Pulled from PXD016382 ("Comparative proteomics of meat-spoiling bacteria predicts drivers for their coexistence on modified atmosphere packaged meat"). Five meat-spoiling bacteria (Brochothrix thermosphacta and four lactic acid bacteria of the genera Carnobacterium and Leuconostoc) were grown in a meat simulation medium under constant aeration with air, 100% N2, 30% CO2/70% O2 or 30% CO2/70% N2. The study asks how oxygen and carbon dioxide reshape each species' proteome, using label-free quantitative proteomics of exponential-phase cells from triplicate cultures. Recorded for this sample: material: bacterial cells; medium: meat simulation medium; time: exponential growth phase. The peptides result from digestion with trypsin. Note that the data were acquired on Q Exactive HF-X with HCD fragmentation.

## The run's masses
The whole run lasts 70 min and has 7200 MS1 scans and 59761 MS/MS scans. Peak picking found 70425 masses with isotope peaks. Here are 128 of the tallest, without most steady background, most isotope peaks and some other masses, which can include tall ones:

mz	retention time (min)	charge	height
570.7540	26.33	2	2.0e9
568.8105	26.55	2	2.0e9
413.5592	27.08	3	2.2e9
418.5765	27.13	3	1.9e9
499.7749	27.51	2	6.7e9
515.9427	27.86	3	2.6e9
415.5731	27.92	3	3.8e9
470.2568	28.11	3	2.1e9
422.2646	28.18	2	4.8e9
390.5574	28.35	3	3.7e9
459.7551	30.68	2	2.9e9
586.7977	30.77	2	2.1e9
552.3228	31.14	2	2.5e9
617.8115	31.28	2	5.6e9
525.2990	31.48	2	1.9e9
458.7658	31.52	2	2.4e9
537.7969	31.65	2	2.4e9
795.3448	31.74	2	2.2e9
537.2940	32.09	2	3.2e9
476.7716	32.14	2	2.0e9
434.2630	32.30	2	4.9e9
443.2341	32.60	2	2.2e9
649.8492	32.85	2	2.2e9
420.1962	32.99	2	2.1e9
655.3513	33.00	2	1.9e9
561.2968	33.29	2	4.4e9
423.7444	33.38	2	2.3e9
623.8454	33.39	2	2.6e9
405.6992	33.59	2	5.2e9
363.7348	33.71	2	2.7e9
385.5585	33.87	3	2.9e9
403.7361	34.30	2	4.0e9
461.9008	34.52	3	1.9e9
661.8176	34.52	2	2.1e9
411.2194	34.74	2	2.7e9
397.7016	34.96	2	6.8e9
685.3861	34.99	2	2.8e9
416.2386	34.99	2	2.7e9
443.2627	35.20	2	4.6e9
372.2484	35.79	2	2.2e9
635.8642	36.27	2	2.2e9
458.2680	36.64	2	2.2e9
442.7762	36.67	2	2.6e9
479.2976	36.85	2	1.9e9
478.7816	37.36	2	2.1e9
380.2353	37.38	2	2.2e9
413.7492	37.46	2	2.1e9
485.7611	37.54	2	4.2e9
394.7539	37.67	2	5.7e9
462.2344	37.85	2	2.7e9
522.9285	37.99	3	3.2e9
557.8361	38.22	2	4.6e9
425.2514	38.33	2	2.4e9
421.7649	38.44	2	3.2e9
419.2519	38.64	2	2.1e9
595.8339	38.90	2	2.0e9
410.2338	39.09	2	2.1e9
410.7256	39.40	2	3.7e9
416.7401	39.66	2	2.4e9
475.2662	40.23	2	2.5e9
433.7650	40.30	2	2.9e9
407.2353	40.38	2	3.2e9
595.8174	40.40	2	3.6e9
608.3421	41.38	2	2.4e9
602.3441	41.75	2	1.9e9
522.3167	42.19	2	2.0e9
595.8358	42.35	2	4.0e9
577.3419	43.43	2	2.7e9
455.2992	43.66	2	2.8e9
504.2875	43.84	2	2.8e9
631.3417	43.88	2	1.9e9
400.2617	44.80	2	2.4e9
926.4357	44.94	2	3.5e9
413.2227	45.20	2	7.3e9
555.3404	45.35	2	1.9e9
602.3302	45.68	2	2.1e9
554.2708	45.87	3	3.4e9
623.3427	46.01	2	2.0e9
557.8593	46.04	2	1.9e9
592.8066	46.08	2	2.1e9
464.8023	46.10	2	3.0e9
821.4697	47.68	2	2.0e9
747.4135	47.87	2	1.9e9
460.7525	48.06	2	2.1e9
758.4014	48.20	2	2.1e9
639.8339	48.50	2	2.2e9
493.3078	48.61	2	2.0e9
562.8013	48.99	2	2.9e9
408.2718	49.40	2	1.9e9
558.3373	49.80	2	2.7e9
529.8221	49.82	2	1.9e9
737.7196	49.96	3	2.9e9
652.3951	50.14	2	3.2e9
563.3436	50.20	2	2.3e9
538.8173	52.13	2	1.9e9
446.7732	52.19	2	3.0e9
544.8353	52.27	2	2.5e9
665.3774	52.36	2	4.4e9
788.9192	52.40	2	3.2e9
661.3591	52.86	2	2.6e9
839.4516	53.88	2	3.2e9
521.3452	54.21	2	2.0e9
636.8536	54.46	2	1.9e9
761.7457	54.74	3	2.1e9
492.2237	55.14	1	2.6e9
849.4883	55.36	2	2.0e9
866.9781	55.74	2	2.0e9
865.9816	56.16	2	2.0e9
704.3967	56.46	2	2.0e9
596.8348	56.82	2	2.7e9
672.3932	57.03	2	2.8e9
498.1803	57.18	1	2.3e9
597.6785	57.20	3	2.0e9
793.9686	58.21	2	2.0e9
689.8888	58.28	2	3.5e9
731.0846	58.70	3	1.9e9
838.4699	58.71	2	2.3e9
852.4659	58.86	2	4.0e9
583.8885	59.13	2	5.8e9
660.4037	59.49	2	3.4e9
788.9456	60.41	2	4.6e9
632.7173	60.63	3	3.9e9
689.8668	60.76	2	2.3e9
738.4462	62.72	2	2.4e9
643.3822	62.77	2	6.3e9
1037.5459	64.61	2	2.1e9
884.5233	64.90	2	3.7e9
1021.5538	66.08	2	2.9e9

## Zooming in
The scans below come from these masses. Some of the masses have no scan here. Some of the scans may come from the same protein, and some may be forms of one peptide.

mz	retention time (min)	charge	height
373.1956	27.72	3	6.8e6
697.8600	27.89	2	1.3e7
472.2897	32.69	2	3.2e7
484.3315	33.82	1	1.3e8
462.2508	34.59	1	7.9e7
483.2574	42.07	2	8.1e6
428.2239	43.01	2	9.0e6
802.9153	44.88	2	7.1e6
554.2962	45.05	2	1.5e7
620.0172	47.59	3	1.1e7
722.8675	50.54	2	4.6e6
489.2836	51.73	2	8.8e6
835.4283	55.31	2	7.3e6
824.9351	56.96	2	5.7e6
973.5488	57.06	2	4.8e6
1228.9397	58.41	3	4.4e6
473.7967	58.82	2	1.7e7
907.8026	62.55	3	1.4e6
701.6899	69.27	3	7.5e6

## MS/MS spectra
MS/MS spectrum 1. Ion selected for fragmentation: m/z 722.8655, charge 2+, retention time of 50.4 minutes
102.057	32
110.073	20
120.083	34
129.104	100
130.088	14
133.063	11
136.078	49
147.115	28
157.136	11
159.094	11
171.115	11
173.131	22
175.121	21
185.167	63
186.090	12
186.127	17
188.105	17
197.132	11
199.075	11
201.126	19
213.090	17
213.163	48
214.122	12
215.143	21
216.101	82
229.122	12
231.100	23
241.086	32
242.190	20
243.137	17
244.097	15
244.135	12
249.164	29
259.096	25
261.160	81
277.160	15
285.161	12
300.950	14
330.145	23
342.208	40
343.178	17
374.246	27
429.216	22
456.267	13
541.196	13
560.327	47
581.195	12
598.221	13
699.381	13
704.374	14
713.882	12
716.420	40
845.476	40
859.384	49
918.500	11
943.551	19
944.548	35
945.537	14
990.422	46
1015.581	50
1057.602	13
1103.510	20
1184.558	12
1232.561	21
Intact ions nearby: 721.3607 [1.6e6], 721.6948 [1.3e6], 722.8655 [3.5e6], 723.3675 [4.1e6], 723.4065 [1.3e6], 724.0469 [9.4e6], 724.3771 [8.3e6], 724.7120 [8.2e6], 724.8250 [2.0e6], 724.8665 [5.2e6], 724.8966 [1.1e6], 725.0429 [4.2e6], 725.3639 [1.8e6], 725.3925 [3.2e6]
Assignments: a(1) 102.057; y(1) 133.063; imm. W 159.094; a(2) 231.100; b(2)-H2O 241.086; y(2)-NH3 244.135; b(2) 259.096; y(2) 261.160; int(GGIG) 285.161; y(3) 374.246; int(IGVW) 456.267; b(5)-H2O 541.196; y(4) 560.327; b(6)-H2O 598.221; y(6) 716.420; y(9) 943.551; y(10) 1057.602
Leading candidate: EEENGGIGVWLKN
Chance of being right: 0.99
From: DUF910 domain-containing protein (yqgQ, A0A1D2KQ53)

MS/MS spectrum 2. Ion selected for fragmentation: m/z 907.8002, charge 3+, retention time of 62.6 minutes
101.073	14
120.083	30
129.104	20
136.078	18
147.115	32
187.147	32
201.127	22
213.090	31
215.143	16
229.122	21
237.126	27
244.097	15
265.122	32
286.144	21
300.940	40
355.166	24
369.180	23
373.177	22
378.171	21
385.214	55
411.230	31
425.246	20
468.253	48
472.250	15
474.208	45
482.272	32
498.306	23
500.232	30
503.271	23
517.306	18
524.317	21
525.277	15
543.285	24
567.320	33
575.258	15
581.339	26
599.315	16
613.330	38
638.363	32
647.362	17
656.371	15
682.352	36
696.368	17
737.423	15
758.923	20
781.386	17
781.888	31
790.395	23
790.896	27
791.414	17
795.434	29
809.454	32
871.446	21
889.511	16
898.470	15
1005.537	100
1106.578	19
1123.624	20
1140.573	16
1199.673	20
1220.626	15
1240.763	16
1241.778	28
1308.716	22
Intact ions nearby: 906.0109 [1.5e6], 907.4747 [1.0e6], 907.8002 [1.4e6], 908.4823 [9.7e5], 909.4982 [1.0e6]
Assignments: imm. F 120.083; y(1)-H2O 129.104; imm. Y 136.078; y(1) 147.115; y(2)-NH3 201.127; int(GID) 286.144; int(AGEP) 355.166; int(SGID) 373.177; int(GIDV) 385.214; int(PDFN) 474.208; y(9)++ 503.271; y(5) 517.306; b(6)-H2O 525.277; b(6) 543.285; b(7)-H2O 638.363; b(7) 656.371; y(14)-H2O++ 781.386; y(14)-NH3++ 781.888; y(14)++ 790.395; y(14)++ isotope 790.896; y(9) 1005.537; y(10) 1106.578; y(11) 1220.626
Leading candidate: ASGIDVIGLGAGEPDFNTPDYILDAAK picked at isotope +2
Chance of being right: 0.90
From: Aminotransferase (aspB, A0A1D2K806)

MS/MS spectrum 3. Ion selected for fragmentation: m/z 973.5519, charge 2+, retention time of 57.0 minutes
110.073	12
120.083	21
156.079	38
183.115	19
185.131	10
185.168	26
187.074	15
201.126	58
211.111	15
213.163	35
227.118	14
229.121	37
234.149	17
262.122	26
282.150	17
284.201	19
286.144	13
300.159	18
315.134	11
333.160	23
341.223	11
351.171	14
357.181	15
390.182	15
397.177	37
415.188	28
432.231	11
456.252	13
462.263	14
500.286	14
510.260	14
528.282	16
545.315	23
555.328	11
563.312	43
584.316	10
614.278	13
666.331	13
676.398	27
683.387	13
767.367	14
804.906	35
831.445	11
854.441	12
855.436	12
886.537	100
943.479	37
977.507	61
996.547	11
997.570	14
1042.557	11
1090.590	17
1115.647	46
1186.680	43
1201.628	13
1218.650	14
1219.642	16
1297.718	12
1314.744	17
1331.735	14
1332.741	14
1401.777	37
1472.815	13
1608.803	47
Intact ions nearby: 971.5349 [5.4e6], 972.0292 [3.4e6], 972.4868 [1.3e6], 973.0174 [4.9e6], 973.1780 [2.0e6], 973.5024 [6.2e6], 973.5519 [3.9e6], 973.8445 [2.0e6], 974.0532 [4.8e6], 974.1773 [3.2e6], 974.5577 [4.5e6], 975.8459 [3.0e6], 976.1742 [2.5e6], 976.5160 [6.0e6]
Assignments: imm. F 120.083; a(2) 185.168; b(2) 213.163; y(2) 234.149; int(FNA) 333.160; int(VFNA) 432.231; y(4) 462.263; b(5) 545.315; y(5) 563.312; y(6) 676.398; b(8) 831.445; y(8) 886.537; y(9)-NH3 997.570; y(10) 1115.647; y(11) 1186.680; y(12)-NH3 1297.718; y(12) 1314.744; y(13) 1401.777; y(14) 1472.815
Leading candidate: LVFNASQATQPIITDLSK
Chance of being right: 0.99
From: Methionine ABC transporter (ATP-binding protein) (metN, A0A2X0RZC7)
Likely co-fragmented peptide: LDANAGAIQLPIGAEDTFK [z=2] - b(2) 229.121; b(3) 300.159; y(4) 510.260; y(7) 767.367; y(9) 977.507; y(10) 1090.590; y(11) 1218.650; y(12) 1331.735

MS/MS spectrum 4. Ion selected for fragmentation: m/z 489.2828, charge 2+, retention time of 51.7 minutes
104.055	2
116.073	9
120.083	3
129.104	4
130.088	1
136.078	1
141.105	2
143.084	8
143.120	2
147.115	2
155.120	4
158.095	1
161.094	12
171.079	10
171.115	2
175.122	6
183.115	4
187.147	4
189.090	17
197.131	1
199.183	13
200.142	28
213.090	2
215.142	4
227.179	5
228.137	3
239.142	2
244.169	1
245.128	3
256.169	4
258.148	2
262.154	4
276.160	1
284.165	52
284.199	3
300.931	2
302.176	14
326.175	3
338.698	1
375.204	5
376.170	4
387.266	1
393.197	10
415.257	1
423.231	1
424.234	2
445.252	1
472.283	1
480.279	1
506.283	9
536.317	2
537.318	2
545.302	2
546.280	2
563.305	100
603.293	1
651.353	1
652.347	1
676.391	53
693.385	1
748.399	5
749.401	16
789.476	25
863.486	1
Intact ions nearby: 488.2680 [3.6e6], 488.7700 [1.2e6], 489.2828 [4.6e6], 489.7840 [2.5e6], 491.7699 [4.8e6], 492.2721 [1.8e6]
Assignments: imm. M 104.055; int(LG-CO) 143.120; y(1)-NH3 158.095; a(2) 161.094; b(2)-H2O 171.079; int(LG) 171.115; y(1) 175.122; int(TL-CO) 187.147; b(2) 189.090; int(TL-H2O) 197.131; int(LL-CO) 199.183; int(TL) 215.142; int(LL) 227.179; y(2)-NH3 245.128; y(2) 262.154; b(3)-H2O 284.165; int(LLG) 284.199; b(3) 302.176; y(6)++ 338.698; y(3)-NH3 376.170; a(4) 387.266; y(3) 393.197; b(4) 415.257; b(5) 472.283; parent-H2O++ 480.279; y(4) 506.283; y(5)-NH3 546.280; y(5) 563.305; y(6) 676.391; y(7) 789.476
Leading candidate: STLLGIMSR
Chance of being right: 0.99
From: Petrobactin iron-siderophore ABC transporter (ATP-binding protein) (pbtP, A0A2X0S956)

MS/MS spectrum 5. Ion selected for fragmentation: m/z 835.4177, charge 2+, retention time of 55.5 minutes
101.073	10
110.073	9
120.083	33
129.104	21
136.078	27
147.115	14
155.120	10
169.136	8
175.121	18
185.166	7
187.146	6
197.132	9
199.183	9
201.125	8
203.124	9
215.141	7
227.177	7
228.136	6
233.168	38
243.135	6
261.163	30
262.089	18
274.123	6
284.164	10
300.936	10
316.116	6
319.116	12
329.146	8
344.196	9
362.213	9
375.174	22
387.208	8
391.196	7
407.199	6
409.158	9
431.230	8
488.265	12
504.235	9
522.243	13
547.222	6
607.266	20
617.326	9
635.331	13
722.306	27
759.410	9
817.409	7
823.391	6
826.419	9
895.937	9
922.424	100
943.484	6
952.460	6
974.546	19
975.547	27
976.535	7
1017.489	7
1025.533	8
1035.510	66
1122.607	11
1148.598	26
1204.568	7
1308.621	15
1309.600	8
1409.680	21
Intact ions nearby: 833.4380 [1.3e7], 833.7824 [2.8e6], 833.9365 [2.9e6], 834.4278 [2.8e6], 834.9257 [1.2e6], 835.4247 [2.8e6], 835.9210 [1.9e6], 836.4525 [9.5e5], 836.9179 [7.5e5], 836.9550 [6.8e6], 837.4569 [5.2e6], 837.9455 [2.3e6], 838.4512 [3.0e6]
Assignments: imm. F 120.083; y(1) 175.121; int(LI-CO) 199.183; int(IS) 201.125; int(LI) 227.177; a(2) 233.168; b(2) 261.163; int(TC(cam)) 262.089; b(3)-H2O 344.196; b(3) 362.213; int(TC(cam)L) 375.174; y(3) 391.196; int(FTC(cam)) 409.158; b(4)-H2O 504.235; b(4) 522.243; b(5)-H2O 617.326; b(5) 635.331; y(6) 722.306; parent-H2O++ 826.419; y(8) 922.424; y(9)-H2O 1017.489; y(9) 1035.510; y(10) 1148.598; y(11) 1308.621; y(12) 1409.680
Leading candidate: IFTC(cam)LISLDSESER
Chance of being right: 0.99
From: DUF871 domain-containing protein (CNY62_04550, A0A1D2LY42)

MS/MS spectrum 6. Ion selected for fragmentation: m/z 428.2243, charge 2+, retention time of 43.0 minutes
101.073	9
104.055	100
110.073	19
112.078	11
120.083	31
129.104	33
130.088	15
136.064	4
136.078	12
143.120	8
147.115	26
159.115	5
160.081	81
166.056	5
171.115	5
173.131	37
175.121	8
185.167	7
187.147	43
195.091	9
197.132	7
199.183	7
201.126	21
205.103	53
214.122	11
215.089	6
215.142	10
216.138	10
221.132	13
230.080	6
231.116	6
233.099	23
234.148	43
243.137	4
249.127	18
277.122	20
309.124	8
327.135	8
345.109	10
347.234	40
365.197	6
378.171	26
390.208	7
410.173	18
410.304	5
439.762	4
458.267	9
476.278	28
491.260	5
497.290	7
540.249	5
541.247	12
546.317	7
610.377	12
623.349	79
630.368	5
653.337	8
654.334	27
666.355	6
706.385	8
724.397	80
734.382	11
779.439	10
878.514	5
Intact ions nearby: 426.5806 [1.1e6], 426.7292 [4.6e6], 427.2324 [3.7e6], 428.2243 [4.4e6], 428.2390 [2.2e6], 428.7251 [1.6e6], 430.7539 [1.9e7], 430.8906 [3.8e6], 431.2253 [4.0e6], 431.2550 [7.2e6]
Assignments: imm. M 104.055; imm. F 120.083; y(1)-H2O 129.104; y(1)-NH3 130.088; y(1) 147.115; int(LS-CO) 173.131; int(LS) 201.126; a(2) 205.103; b(2)-H2O 215.089; int(EL-CO) 215.142; y(2)-H2O 216.138; int(TF-CO) 221.132; int(TF-H2O) 231.116; b(2) 233.099; y(2) 234.148; int(EL) 243.137; int(TF) 249.127; int(FE) 277.122; y(3) 347.234; int(TFE) 378.171; int(FEL) 390.208; y(4)-H2O 458.267; y(4) 476.278; int(TFEL) 491.260; y(5) 623.349; y(6)-H2O 706.385; y(6) 724.397
Leading candidate: MTFELSK
Chance of being right: 0.98
From: Aminotransferase (aspB, A0A1D2K806)

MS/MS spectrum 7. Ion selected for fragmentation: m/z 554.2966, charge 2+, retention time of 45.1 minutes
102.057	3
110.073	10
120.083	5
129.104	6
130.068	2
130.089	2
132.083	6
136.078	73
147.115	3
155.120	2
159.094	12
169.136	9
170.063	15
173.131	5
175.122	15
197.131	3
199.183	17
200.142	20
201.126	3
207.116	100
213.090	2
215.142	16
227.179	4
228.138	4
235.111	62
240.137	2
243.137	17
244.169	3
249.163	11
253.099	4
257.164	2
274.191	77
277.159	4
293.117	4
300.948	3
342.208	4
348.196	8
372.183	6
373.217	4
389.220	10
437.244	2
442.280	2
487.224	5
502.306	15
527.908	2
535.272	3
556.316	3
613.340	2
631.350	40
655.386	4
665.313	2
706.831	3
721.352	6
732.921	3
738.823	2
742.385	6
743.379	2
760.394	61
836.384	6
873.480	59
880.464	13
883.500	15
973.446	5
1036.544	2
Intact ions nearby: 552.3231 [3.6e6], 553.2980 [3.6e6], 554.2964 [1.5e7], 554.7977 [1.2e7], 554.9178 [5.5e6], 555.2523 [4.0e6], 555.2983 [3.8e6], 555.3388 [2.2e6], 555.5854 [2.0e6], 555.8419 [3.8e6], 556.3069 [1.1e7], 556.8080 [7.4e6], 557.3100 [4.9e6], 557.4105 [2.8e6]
Assignments: imm. E 102.057; imm. Y 136.078; y(1) 175.122; a(2) 207.116; int(LE-CO) 215.142; b(2) 235.111; int(LE) 243.137; int(YL-CO) 249.163; y(2)-NH3 257.164; y(2) 274.191; int(YL) 277.159; b(3) 348.196; y(6)-NH3++ 372.183; y(3) 389.220; y(7)++ 437.244; y(4) 502.306; y(5)-H2O 613.340; y(5) 631.350; y(6)-H2O 742.385; y(6) 760.394; y(7) 873.480; y(8) 1036.544
Leading candidate: AYLEEIDVR
Chance of being right: 0.99
From: Methionine ABC transporter (ATP-binding protein) (metN, A0A2X0RZC7)
Likely co-fragmented peptide: WM(ox)ENIHDWC(cam)ISR [z=3] - y(4) 535.272; y(5) 721.352; y(6) 836.384; y(7) 973.446

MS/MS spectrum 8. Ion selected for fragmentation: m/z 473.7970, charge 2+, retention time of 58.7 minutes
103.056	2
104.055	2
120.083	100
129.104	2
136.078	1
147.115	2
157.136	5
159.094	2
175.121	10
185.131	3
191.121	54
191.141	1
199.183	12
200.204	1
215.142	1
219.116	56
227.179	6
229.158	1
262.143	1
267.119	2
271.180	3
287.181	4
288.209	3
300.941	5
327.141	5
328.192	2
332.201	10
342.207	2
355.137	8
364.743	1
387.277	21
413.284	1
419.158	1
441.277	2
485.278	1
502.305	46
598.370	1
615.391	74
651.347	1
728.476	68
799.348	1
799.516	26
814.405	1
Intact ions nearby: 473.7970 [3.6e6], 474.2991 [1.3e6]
Assignments: imm. F 120.083; int(AI-CO) 157.136; y(1) 175.121; int(AI) 185.131; a(2) 191.121; int(IL-CO) 199.183; b(2) 219.116; int(IL) 227.179; y(2)-NH3 271.180; y(2) 288.209; int(LDV) 328.192; b(3) 332.201; int(ILD) 342.207; y(6)++ 364.743; y(3) 387.277; int(ILDV) 441.277; y(4)-NH3 485.278; y(4) 502.305; y(5)-NH3 598.370; y(5) 615.391; y(6) 728.476; y(7) 799.516
Leading candidate: FAILDVIR
Chance of being right: 0.99
From: Cyclic-di-AMP phosphodiesterase (cdnD, A0A1D2KFL5)

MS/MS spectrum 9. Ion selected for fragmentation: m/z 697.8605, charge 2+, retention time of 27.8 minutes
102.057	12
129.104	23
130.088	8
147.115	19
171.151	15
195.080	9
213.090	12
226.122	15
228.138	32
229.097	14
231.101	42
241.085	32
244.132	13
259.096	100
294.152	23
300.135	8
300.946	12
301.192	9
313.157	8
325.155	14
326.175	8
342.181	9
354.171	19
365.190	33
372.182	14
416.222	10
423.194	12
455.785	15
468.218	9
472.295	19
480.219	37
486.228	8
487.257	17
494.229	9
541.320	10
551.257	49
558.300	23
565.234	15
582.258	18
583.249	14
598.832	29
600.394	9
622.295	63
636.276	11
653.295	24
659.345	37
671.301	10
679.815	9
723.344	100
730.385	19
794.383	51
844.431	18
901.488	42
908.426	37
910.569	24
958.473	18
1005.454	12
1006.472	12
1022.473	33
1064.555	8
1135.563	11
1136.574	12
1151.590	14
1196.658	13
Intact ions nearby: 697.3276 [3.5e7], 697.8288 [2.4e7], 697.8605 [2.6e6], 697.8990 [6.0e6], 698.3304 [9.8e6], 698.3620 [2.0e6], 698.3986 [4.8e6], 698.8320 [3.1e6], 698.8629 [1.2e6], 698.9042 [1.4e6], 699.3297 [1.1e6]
Assignments: y(1)-H2O 129.104; y(1)-NH3 130.088; y(1) 147.115; b(2)-H2O 226.122; b(2) 244.132; b(3)-H2O 313.157; b(4) 494.229; y(9) 901.488; y(10) 1064.555; y(11) 1151.590
Leading candidate: DKSYPSQLSGGQK
Chance of being right: 0.90
From: Methionine ABC transporter (ATP-binding protein) (metN, A0A2X0RZC7)
Likely co-fragmented peptide: EELNNATAADAM(ox)K [z=2] - b(2) 259.096; y(2) 294.152; y(3) 365.190; b(3) 372.182; y(4) 480.219; b(4) 486.228; y(5) 551.257; y(6) 622.295; y(7) 723.344; y(8) 794.383; y(9) 908.426; y(10) 1022.473; y(11) 1135.563

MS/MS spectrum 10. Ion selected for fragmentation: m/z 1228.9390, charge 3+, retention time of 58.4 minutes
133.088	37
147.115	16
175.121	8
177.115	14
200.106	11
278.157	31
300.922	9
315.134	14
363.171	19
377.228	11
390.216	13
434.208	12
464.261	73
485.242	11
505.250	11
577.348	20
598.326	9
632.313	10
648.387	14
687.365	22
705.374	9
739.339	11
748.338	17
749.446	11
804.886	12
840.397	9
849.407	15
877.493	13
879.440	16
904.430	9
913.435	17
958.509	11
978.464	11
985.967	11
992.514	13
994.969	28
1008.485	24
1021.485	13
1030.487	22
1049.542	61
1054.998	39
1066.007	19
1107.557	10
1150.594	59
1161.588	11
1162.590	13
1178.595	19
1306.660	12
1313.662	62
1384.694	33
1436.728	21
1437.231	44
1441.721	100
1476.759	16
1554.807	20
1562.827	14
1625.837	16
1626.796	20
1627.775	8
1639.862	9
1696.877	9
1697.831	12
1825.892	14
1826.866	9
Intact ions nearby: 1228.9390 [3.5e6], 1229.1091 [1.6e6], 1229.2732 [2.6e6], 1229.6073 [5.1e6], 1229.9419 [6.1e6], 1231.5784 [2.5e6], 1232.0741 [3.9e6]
Assignments: y(1) 147.115; int(AQ) 200.106; y(2) 278.157; int(AQY) 363.171; y(3) 377.228; int(AQYA) 434.208; y(4) 464.261; y(5) 577.348; int(PTSIAQ) 598.326; y(6) 648.387; b(15)-H2O++ 748.338; b(16)-H2O++ 804.886; b(17)-H2O++ 840.397; b(17)++ 849.407; y(8) 877.493; b(18)-H2O++ 904.430; b(18)++ 913.435; b(19)-H2O++ 985.967; y(9) 992.514; b(19)++ 994.969; b(20)-H2O++ 1021.485; b(20)++ 1030.487; y(10) 1049.542; b(21)++ 1066.007; y(11) 1150.594; y(12) 1313.662; y(13) 1384.694; y(14) 1441.721; y(15) 1554.807; y(16) 1625.837; y(17) 1696.877
Leading candidate: AMTELN(deam)GHATSNPTSIAQYAALGAYTGDQTAISVMK
Chance of being right: 0.60
Alternatives: AMTELNGHATSN(deam)PTSIAQYAALGAYTGDQTAISVMK, 0.20; something unlisted, 0.20
Localization is not certain.
From: Aminotransferase (aspB, A0A1D2K806), if the peptide is right

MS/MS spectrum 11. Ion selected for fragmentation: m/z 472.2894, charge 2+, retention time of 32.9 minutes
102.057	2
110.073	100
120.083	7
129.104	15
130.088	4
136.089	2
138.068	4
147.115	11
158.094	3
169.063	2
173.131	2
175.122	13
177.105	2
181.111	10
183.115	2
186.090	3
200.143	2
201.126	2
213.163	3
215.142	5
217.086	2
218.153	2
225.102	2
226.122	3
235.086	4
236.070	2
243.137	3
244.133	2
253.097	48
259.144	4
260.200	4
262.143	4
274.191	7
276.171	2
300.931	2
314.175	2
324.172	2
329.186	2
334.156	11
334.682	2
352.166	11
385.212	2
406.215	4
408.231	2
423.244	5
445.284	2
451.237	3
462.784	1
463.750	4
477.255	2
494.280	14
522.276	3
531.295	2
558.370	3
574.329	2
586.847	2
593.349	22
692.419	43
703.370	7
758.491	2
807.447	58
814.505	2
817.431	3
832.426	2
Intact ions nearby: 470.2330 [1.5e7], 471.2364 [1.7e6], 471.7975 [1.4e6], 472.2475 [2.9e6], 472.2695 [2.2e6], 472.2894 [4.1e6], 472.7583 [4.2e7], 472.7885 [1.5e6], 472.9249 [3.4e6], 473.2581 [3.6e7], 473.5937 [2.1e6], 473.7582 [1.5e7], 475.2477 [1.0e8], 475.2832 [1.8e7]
Assignments: y(1)-H2O 129.104; y(1)-NH3 130.088; y(1) 147.115; a(2) 158.094; b(2)-NH3 169.063; b(2) 186.090; y(2)-H2O 200.143; y(2)-NH3 201.126; y(2) 218.153; y(3)-NH3 329.186; y(4) 445.284; y(5) 558.370; y(7) 758.491
Leading candidate: GQSIIVQAK
Chance of being right: 0.90
From: DUF871 domain-containing protein (CNY62_04550, A0A1D2LY42)
Likely co-fragmented peptide: HDVVAFTR [z=2] - y(1) 175.122; b(2) 253.097; y(2) 276.171; b(3) 352.166; y(3) 423.244; b(4) 451.237; y(4) 494.280; b(5) 522.276; y(5) 593.349; y(6) 692.419; y(7) 807.447

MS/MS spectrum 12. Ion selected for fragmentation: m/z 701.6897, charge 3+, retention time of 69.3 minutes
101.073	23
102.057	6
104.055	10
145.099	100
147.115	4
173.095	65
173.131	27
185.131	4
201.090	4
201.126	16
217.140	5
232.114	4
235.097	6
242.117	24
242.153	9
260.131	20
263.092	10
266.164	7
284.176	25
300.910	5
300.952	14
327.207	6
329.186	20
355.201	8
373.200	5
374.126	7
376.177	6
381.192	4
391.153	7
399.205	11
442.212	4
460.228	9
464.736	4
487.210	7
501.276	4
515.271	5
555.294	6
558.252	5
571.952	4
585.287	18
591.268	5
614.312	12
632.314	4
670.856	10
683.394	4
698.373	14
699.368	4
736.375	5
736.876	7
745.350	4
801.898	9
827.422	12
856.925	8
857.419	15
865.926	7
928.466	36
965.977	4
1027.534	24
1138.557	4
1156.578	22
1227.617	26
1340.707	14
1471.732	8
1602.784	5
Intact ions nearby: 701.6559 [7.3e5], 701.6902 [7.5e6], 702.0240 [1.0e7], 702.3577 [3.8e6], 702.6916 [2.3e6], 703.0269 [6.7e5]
Assignments: imm. Q 101.073; imm. E 102.057; imm. M 104.055; a(2) 145.099; y(1) 147.115; b(2) 173.095; int(SL-CO) 173.131; int(LA) 185.131; int(AE) 201.090; int(SL) 201.126; int(MM-CO) 235.097; b(3)-H2O 242.117; int(LQ) 242.153; b(3) 260.131; int(MM) 263.092; y(2)-H2O 266.164; y(2) 284.176; int(SLQ) 329.186; b(4)-H2O 355.201; int(MML) 376.177; y(3)-H2O 381.192; int(QMM) 391.153; y(3) 399.205; int(SLQM) 460.228; y(7)++ 464.736; b(5) 501.276; y(4) 585.287; y(10)++ 614.312; b(6) 632.314; y(11)++ 670.856; y(5) 698.373; y(12)++ 736.375; y(12)++ isotope 736.876; b(7)-H2O 745.350; y(13)++ 801.898; y(6) 827.422; y(14)-H2O++ 856.925; y(14)-NH3++ 857.419; y(14)++ 865.926; y(7) 928.466; y(8) 1027.534; y(9) 1156.578; y(10) 1227.617; y(11) 1340.707; y(12) 1471.732; y(13) 1602.784
Leading candidate: TASLQMMLAEVTELWDHK
Chance of being right: 0.99
From: DUF910 domain-containing protein (yqgQ, A0A1D2KQ53)

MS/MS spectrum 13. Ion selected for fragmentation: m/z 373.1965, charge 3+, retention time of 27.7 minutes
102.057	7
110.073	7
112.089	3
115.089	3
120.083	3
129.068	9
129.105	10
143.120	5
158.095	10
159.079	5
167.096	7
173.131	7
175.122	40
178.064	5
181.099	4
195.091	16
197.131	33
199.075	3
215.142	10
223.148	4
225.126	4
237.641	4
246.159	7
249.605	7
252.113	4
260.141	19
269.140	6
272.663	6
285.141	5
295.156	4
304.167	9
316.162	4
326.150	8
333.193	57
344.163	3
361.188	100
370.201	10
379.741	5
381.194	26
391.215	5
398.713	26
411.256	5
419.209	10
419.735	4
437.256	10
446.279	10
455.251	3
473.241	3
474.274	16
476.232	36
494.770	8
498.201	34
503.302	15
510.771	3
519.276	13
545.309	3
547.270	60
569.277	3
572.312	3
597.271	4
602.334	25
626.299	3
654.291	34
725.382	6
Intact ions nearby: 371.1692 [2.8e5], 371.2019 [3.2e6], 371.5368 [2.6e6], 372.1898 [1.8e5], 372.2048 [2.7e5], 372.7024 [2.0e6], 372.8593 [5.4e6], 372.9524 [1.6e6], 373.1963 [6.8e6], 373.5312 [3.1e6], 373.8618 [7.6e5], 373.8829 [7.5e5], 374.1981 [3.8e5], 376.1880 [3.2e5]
Assignments: a(1) 102.057; imm. R-NH3 112.089; y(1)-NH3 158.095; y(1) 175.122; y(2) 246.159; b(4)-H2O++ 249.605; y(3) 333.193; y(7)++ 379.741; y(8)++ 437.256; y(4) 446.279; y(9)++ 494.770; b(4)-H2O 498.201; y(5) 503.302; b(5)-H2O 597.271; b(6)-H2O 654.291
Leading candidate: EDDRVGISAR
Chance of being right: 0.99
From: Cyclic-di-AMP phosphodiesterase (cdnD, A0A1D2KFL5)

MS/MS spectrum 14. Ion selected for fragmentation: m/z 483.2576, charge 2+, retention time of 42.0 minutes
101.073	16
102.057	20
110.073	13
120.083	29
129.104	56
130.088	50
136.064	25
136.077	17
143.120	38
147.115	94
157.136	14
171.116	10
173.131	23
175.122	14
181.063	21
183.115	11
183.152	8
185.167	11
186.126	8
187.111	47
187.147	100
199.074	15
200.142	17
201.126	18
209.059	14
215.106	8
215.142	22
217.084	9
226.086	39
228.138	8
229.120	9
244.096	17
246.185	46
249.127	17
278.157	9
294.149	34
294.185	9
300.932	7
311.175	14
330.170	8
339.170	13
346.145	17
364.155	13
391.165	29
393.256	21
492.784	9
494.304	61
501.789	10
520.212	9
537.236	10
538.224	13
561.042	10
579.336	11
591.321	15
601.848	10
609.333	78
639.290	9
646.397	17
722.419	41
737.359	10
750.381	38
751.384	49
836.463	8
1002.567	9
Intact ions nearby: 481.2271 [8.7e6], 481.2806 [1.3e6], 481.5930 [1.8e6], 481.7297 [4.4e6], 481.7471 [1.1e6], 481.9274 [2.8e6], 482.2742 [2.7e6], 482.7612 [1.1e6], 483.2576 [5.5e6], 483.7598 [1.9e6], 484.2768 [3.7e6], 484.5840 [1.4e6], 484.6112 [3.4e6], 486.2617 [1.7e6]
Assignments: a(1) 102.057; imm. F 120.083; y(1)-H2O 129.104; y(1)-NH3 130.088; y(1) 147.115; b(2)-H2O 226.086; b(2) 244.096; y(2) 246.185; int(LDT) 330.170; b(3)-H2O 339.170; int(DTF-H2O) 346.145; int(DTF) 364.155; y(3) 393.256; y(4) 494.304; y(5)-H2O 591.321; y(5) 609.333; y(6) 722.419; y(7) 836.463
Leading candidate: ENLDTFVK
Chance of being right: 0.99
From: Cyclic-di-AMP phosphodiesterase (cdnD, A0A1D2KFL5)

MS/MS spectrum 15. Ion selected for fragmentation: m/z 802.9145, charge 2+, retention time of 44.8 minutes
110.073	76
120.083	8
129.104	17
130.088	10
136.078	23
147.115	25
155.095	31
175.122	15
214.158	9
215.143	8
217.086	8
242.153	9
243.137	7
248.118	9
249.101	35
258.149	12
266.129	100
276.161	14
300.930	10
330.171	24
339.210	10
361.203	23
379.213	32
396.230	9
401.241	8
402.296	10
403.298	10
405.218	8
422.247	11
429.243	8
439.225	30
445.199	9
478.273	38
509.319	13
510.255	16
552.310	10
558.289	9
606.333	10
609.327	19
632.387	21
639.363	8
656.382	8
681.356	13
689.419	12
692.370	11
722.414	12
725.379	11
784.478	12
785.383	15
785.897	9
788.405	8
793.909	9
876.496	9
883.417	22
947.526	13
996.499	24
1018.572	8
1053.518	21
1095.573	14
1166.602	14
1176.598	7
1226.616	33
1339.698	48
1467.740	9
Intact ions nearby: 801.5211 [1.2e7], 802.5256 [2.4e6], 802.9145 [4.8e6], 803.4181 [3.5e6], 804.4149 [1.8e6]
Assignments: imm. H 110.073; y(1)-H2O 129.104; y(1)-NH3 130.088; imm. Y 136.078; y(1) 147.115; int(QI-CO) 214.158; int(EI-CO) 215.143; int(QI) 242.153; int(EI) 243.137; b(2)-H2O 248.118; b(2)-NH3 249.101; y(2)-H2O 258.149; b(2) 266.129; y(2) 276.161; b(3)-H2O 361.203; b(3) 379.213; y(3) 439.225; int(ISDE) 445.199; b(4) 510.255; y(4) 552.310; b(5) 609.327; y(5) 681.356; b(6) 722.414; y(12)-H2O++ 725.379; parent-H2O++ 793.909; y(7) 883.417; y(8) 996.499; b(9) 1053.518; y(9) 1095.573; b(10) 1166.602; y(10) 1226.616; y(11) 1339.698
Leading candidate: HQIMVISDEIYEK
Chance of being right: 0.99
From: Aminotransferase (aspB, A0A1D2K806)

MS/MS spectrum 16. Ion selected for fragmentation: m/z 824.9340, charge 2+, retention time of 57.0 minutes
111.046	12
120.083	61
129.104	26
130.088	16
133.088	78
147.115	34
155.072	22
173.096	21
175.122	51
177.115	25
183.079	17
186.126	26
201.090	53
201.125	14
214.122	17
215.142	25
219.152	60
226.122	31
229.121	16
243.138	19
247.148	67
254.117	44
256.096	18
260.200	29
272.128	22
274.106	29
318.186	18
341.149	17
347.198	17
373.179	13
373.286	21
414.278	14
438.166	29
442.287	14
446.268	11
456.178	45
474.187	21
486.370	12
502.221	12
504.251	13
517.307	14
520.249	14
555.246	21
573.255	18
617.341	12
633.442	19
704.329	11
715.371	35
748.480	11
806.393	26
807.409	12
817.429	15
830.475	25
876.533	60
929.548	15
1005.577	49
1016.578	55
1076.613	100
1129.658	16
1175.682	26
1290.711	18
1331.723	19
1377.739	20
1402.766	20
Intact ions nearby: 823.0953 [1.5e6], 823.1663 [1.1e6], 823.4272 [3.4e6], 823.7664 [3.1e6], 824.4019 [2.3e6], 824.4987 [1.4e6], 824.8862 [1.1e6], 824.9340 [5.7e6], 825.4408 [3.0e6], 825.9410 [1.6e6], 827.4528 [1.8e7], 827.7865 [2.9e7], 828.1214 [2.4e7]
Assignments: nothing assigned
Leading candidate: no peptide assigned

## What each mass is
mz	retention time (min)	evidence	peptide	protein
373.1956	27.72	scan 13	EDDRVGISAR	cdnD
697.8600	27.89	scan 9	DKSYPSQLSGGQK	metN
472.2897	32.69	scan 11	GQSIIVQAK	DUF871 domain-containing protein (A0A1D2LY42)
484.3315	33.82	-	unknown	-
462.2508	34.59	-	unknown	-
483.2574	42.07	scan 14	ENLDTFVK	cdnD
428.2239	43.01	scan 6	MTFELSK	aspB
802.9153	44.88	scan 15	HQIMVISDEIYEK	aspB
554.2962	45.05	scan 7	AYLEEIDVR	metN
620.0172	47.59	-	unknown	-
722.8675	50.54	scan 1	EEENGGIGVWLKN	yqgQ
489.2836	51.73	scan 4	STLLGIMSR	pbtP
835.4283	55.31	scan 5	IFTC(cam)LISLDSESER	DUF871 domain-containing protein (A0A1D2LY42)
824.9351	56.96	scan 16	unknown	-
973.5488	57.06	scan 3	LVFNASQATQPIITDLSK	metN
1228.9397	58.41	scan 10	AMTELN(deam)GHATSNPTSIAQYAALGAYTGDQTAISVMK (uncertain)	aspB, if the peptide is right
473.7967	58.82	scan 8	FAILDVIR	cdnD
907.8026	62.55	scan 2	ASGIDVIGLGAGEPDFNTPDYILDAAK picked at isotope +2	aspB
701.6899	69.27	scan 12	TASLQMMLAEVTELWDHK	yqgQ

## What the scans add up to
- Scans 1 and 12: 2 peptides of DUF910 domain-containing protein (yqgQ, A0A1D2KQ53). These scans cover residues 24-41 and 61-73 of its 73 residues.
- Scans 2, 6 and 15: 3 peptides of Aminotransferase (aspB, A0A1D2K806). These scans cover residues 1-7, 29-55 and 197-209 of its 396 residues. Scan 10 may belong here too.
- Scans 3, 7 and 9: 3 peptides of Methionine ABC transporter (ATP-binding protein) (metN, A0A2X0RZC7). These scans cover residues 134-146, 269-286 and 326-334 of its 340 residues.
- Scans 5 and 11: 2 peptides of DUF871 domain-containing protein (CNY62_04550, A0A1D2LY42). These scans cover residues 33-46 and 203-211 of its 362 residues.
- Scans 8, 13 and 14: 3 peptides of Cyclic-di-AMP phosphodiesterase (cdnD, A0A1D2KFL5). These scans cover residues 246-253, 538-545 and 599-608 of its 659 residues.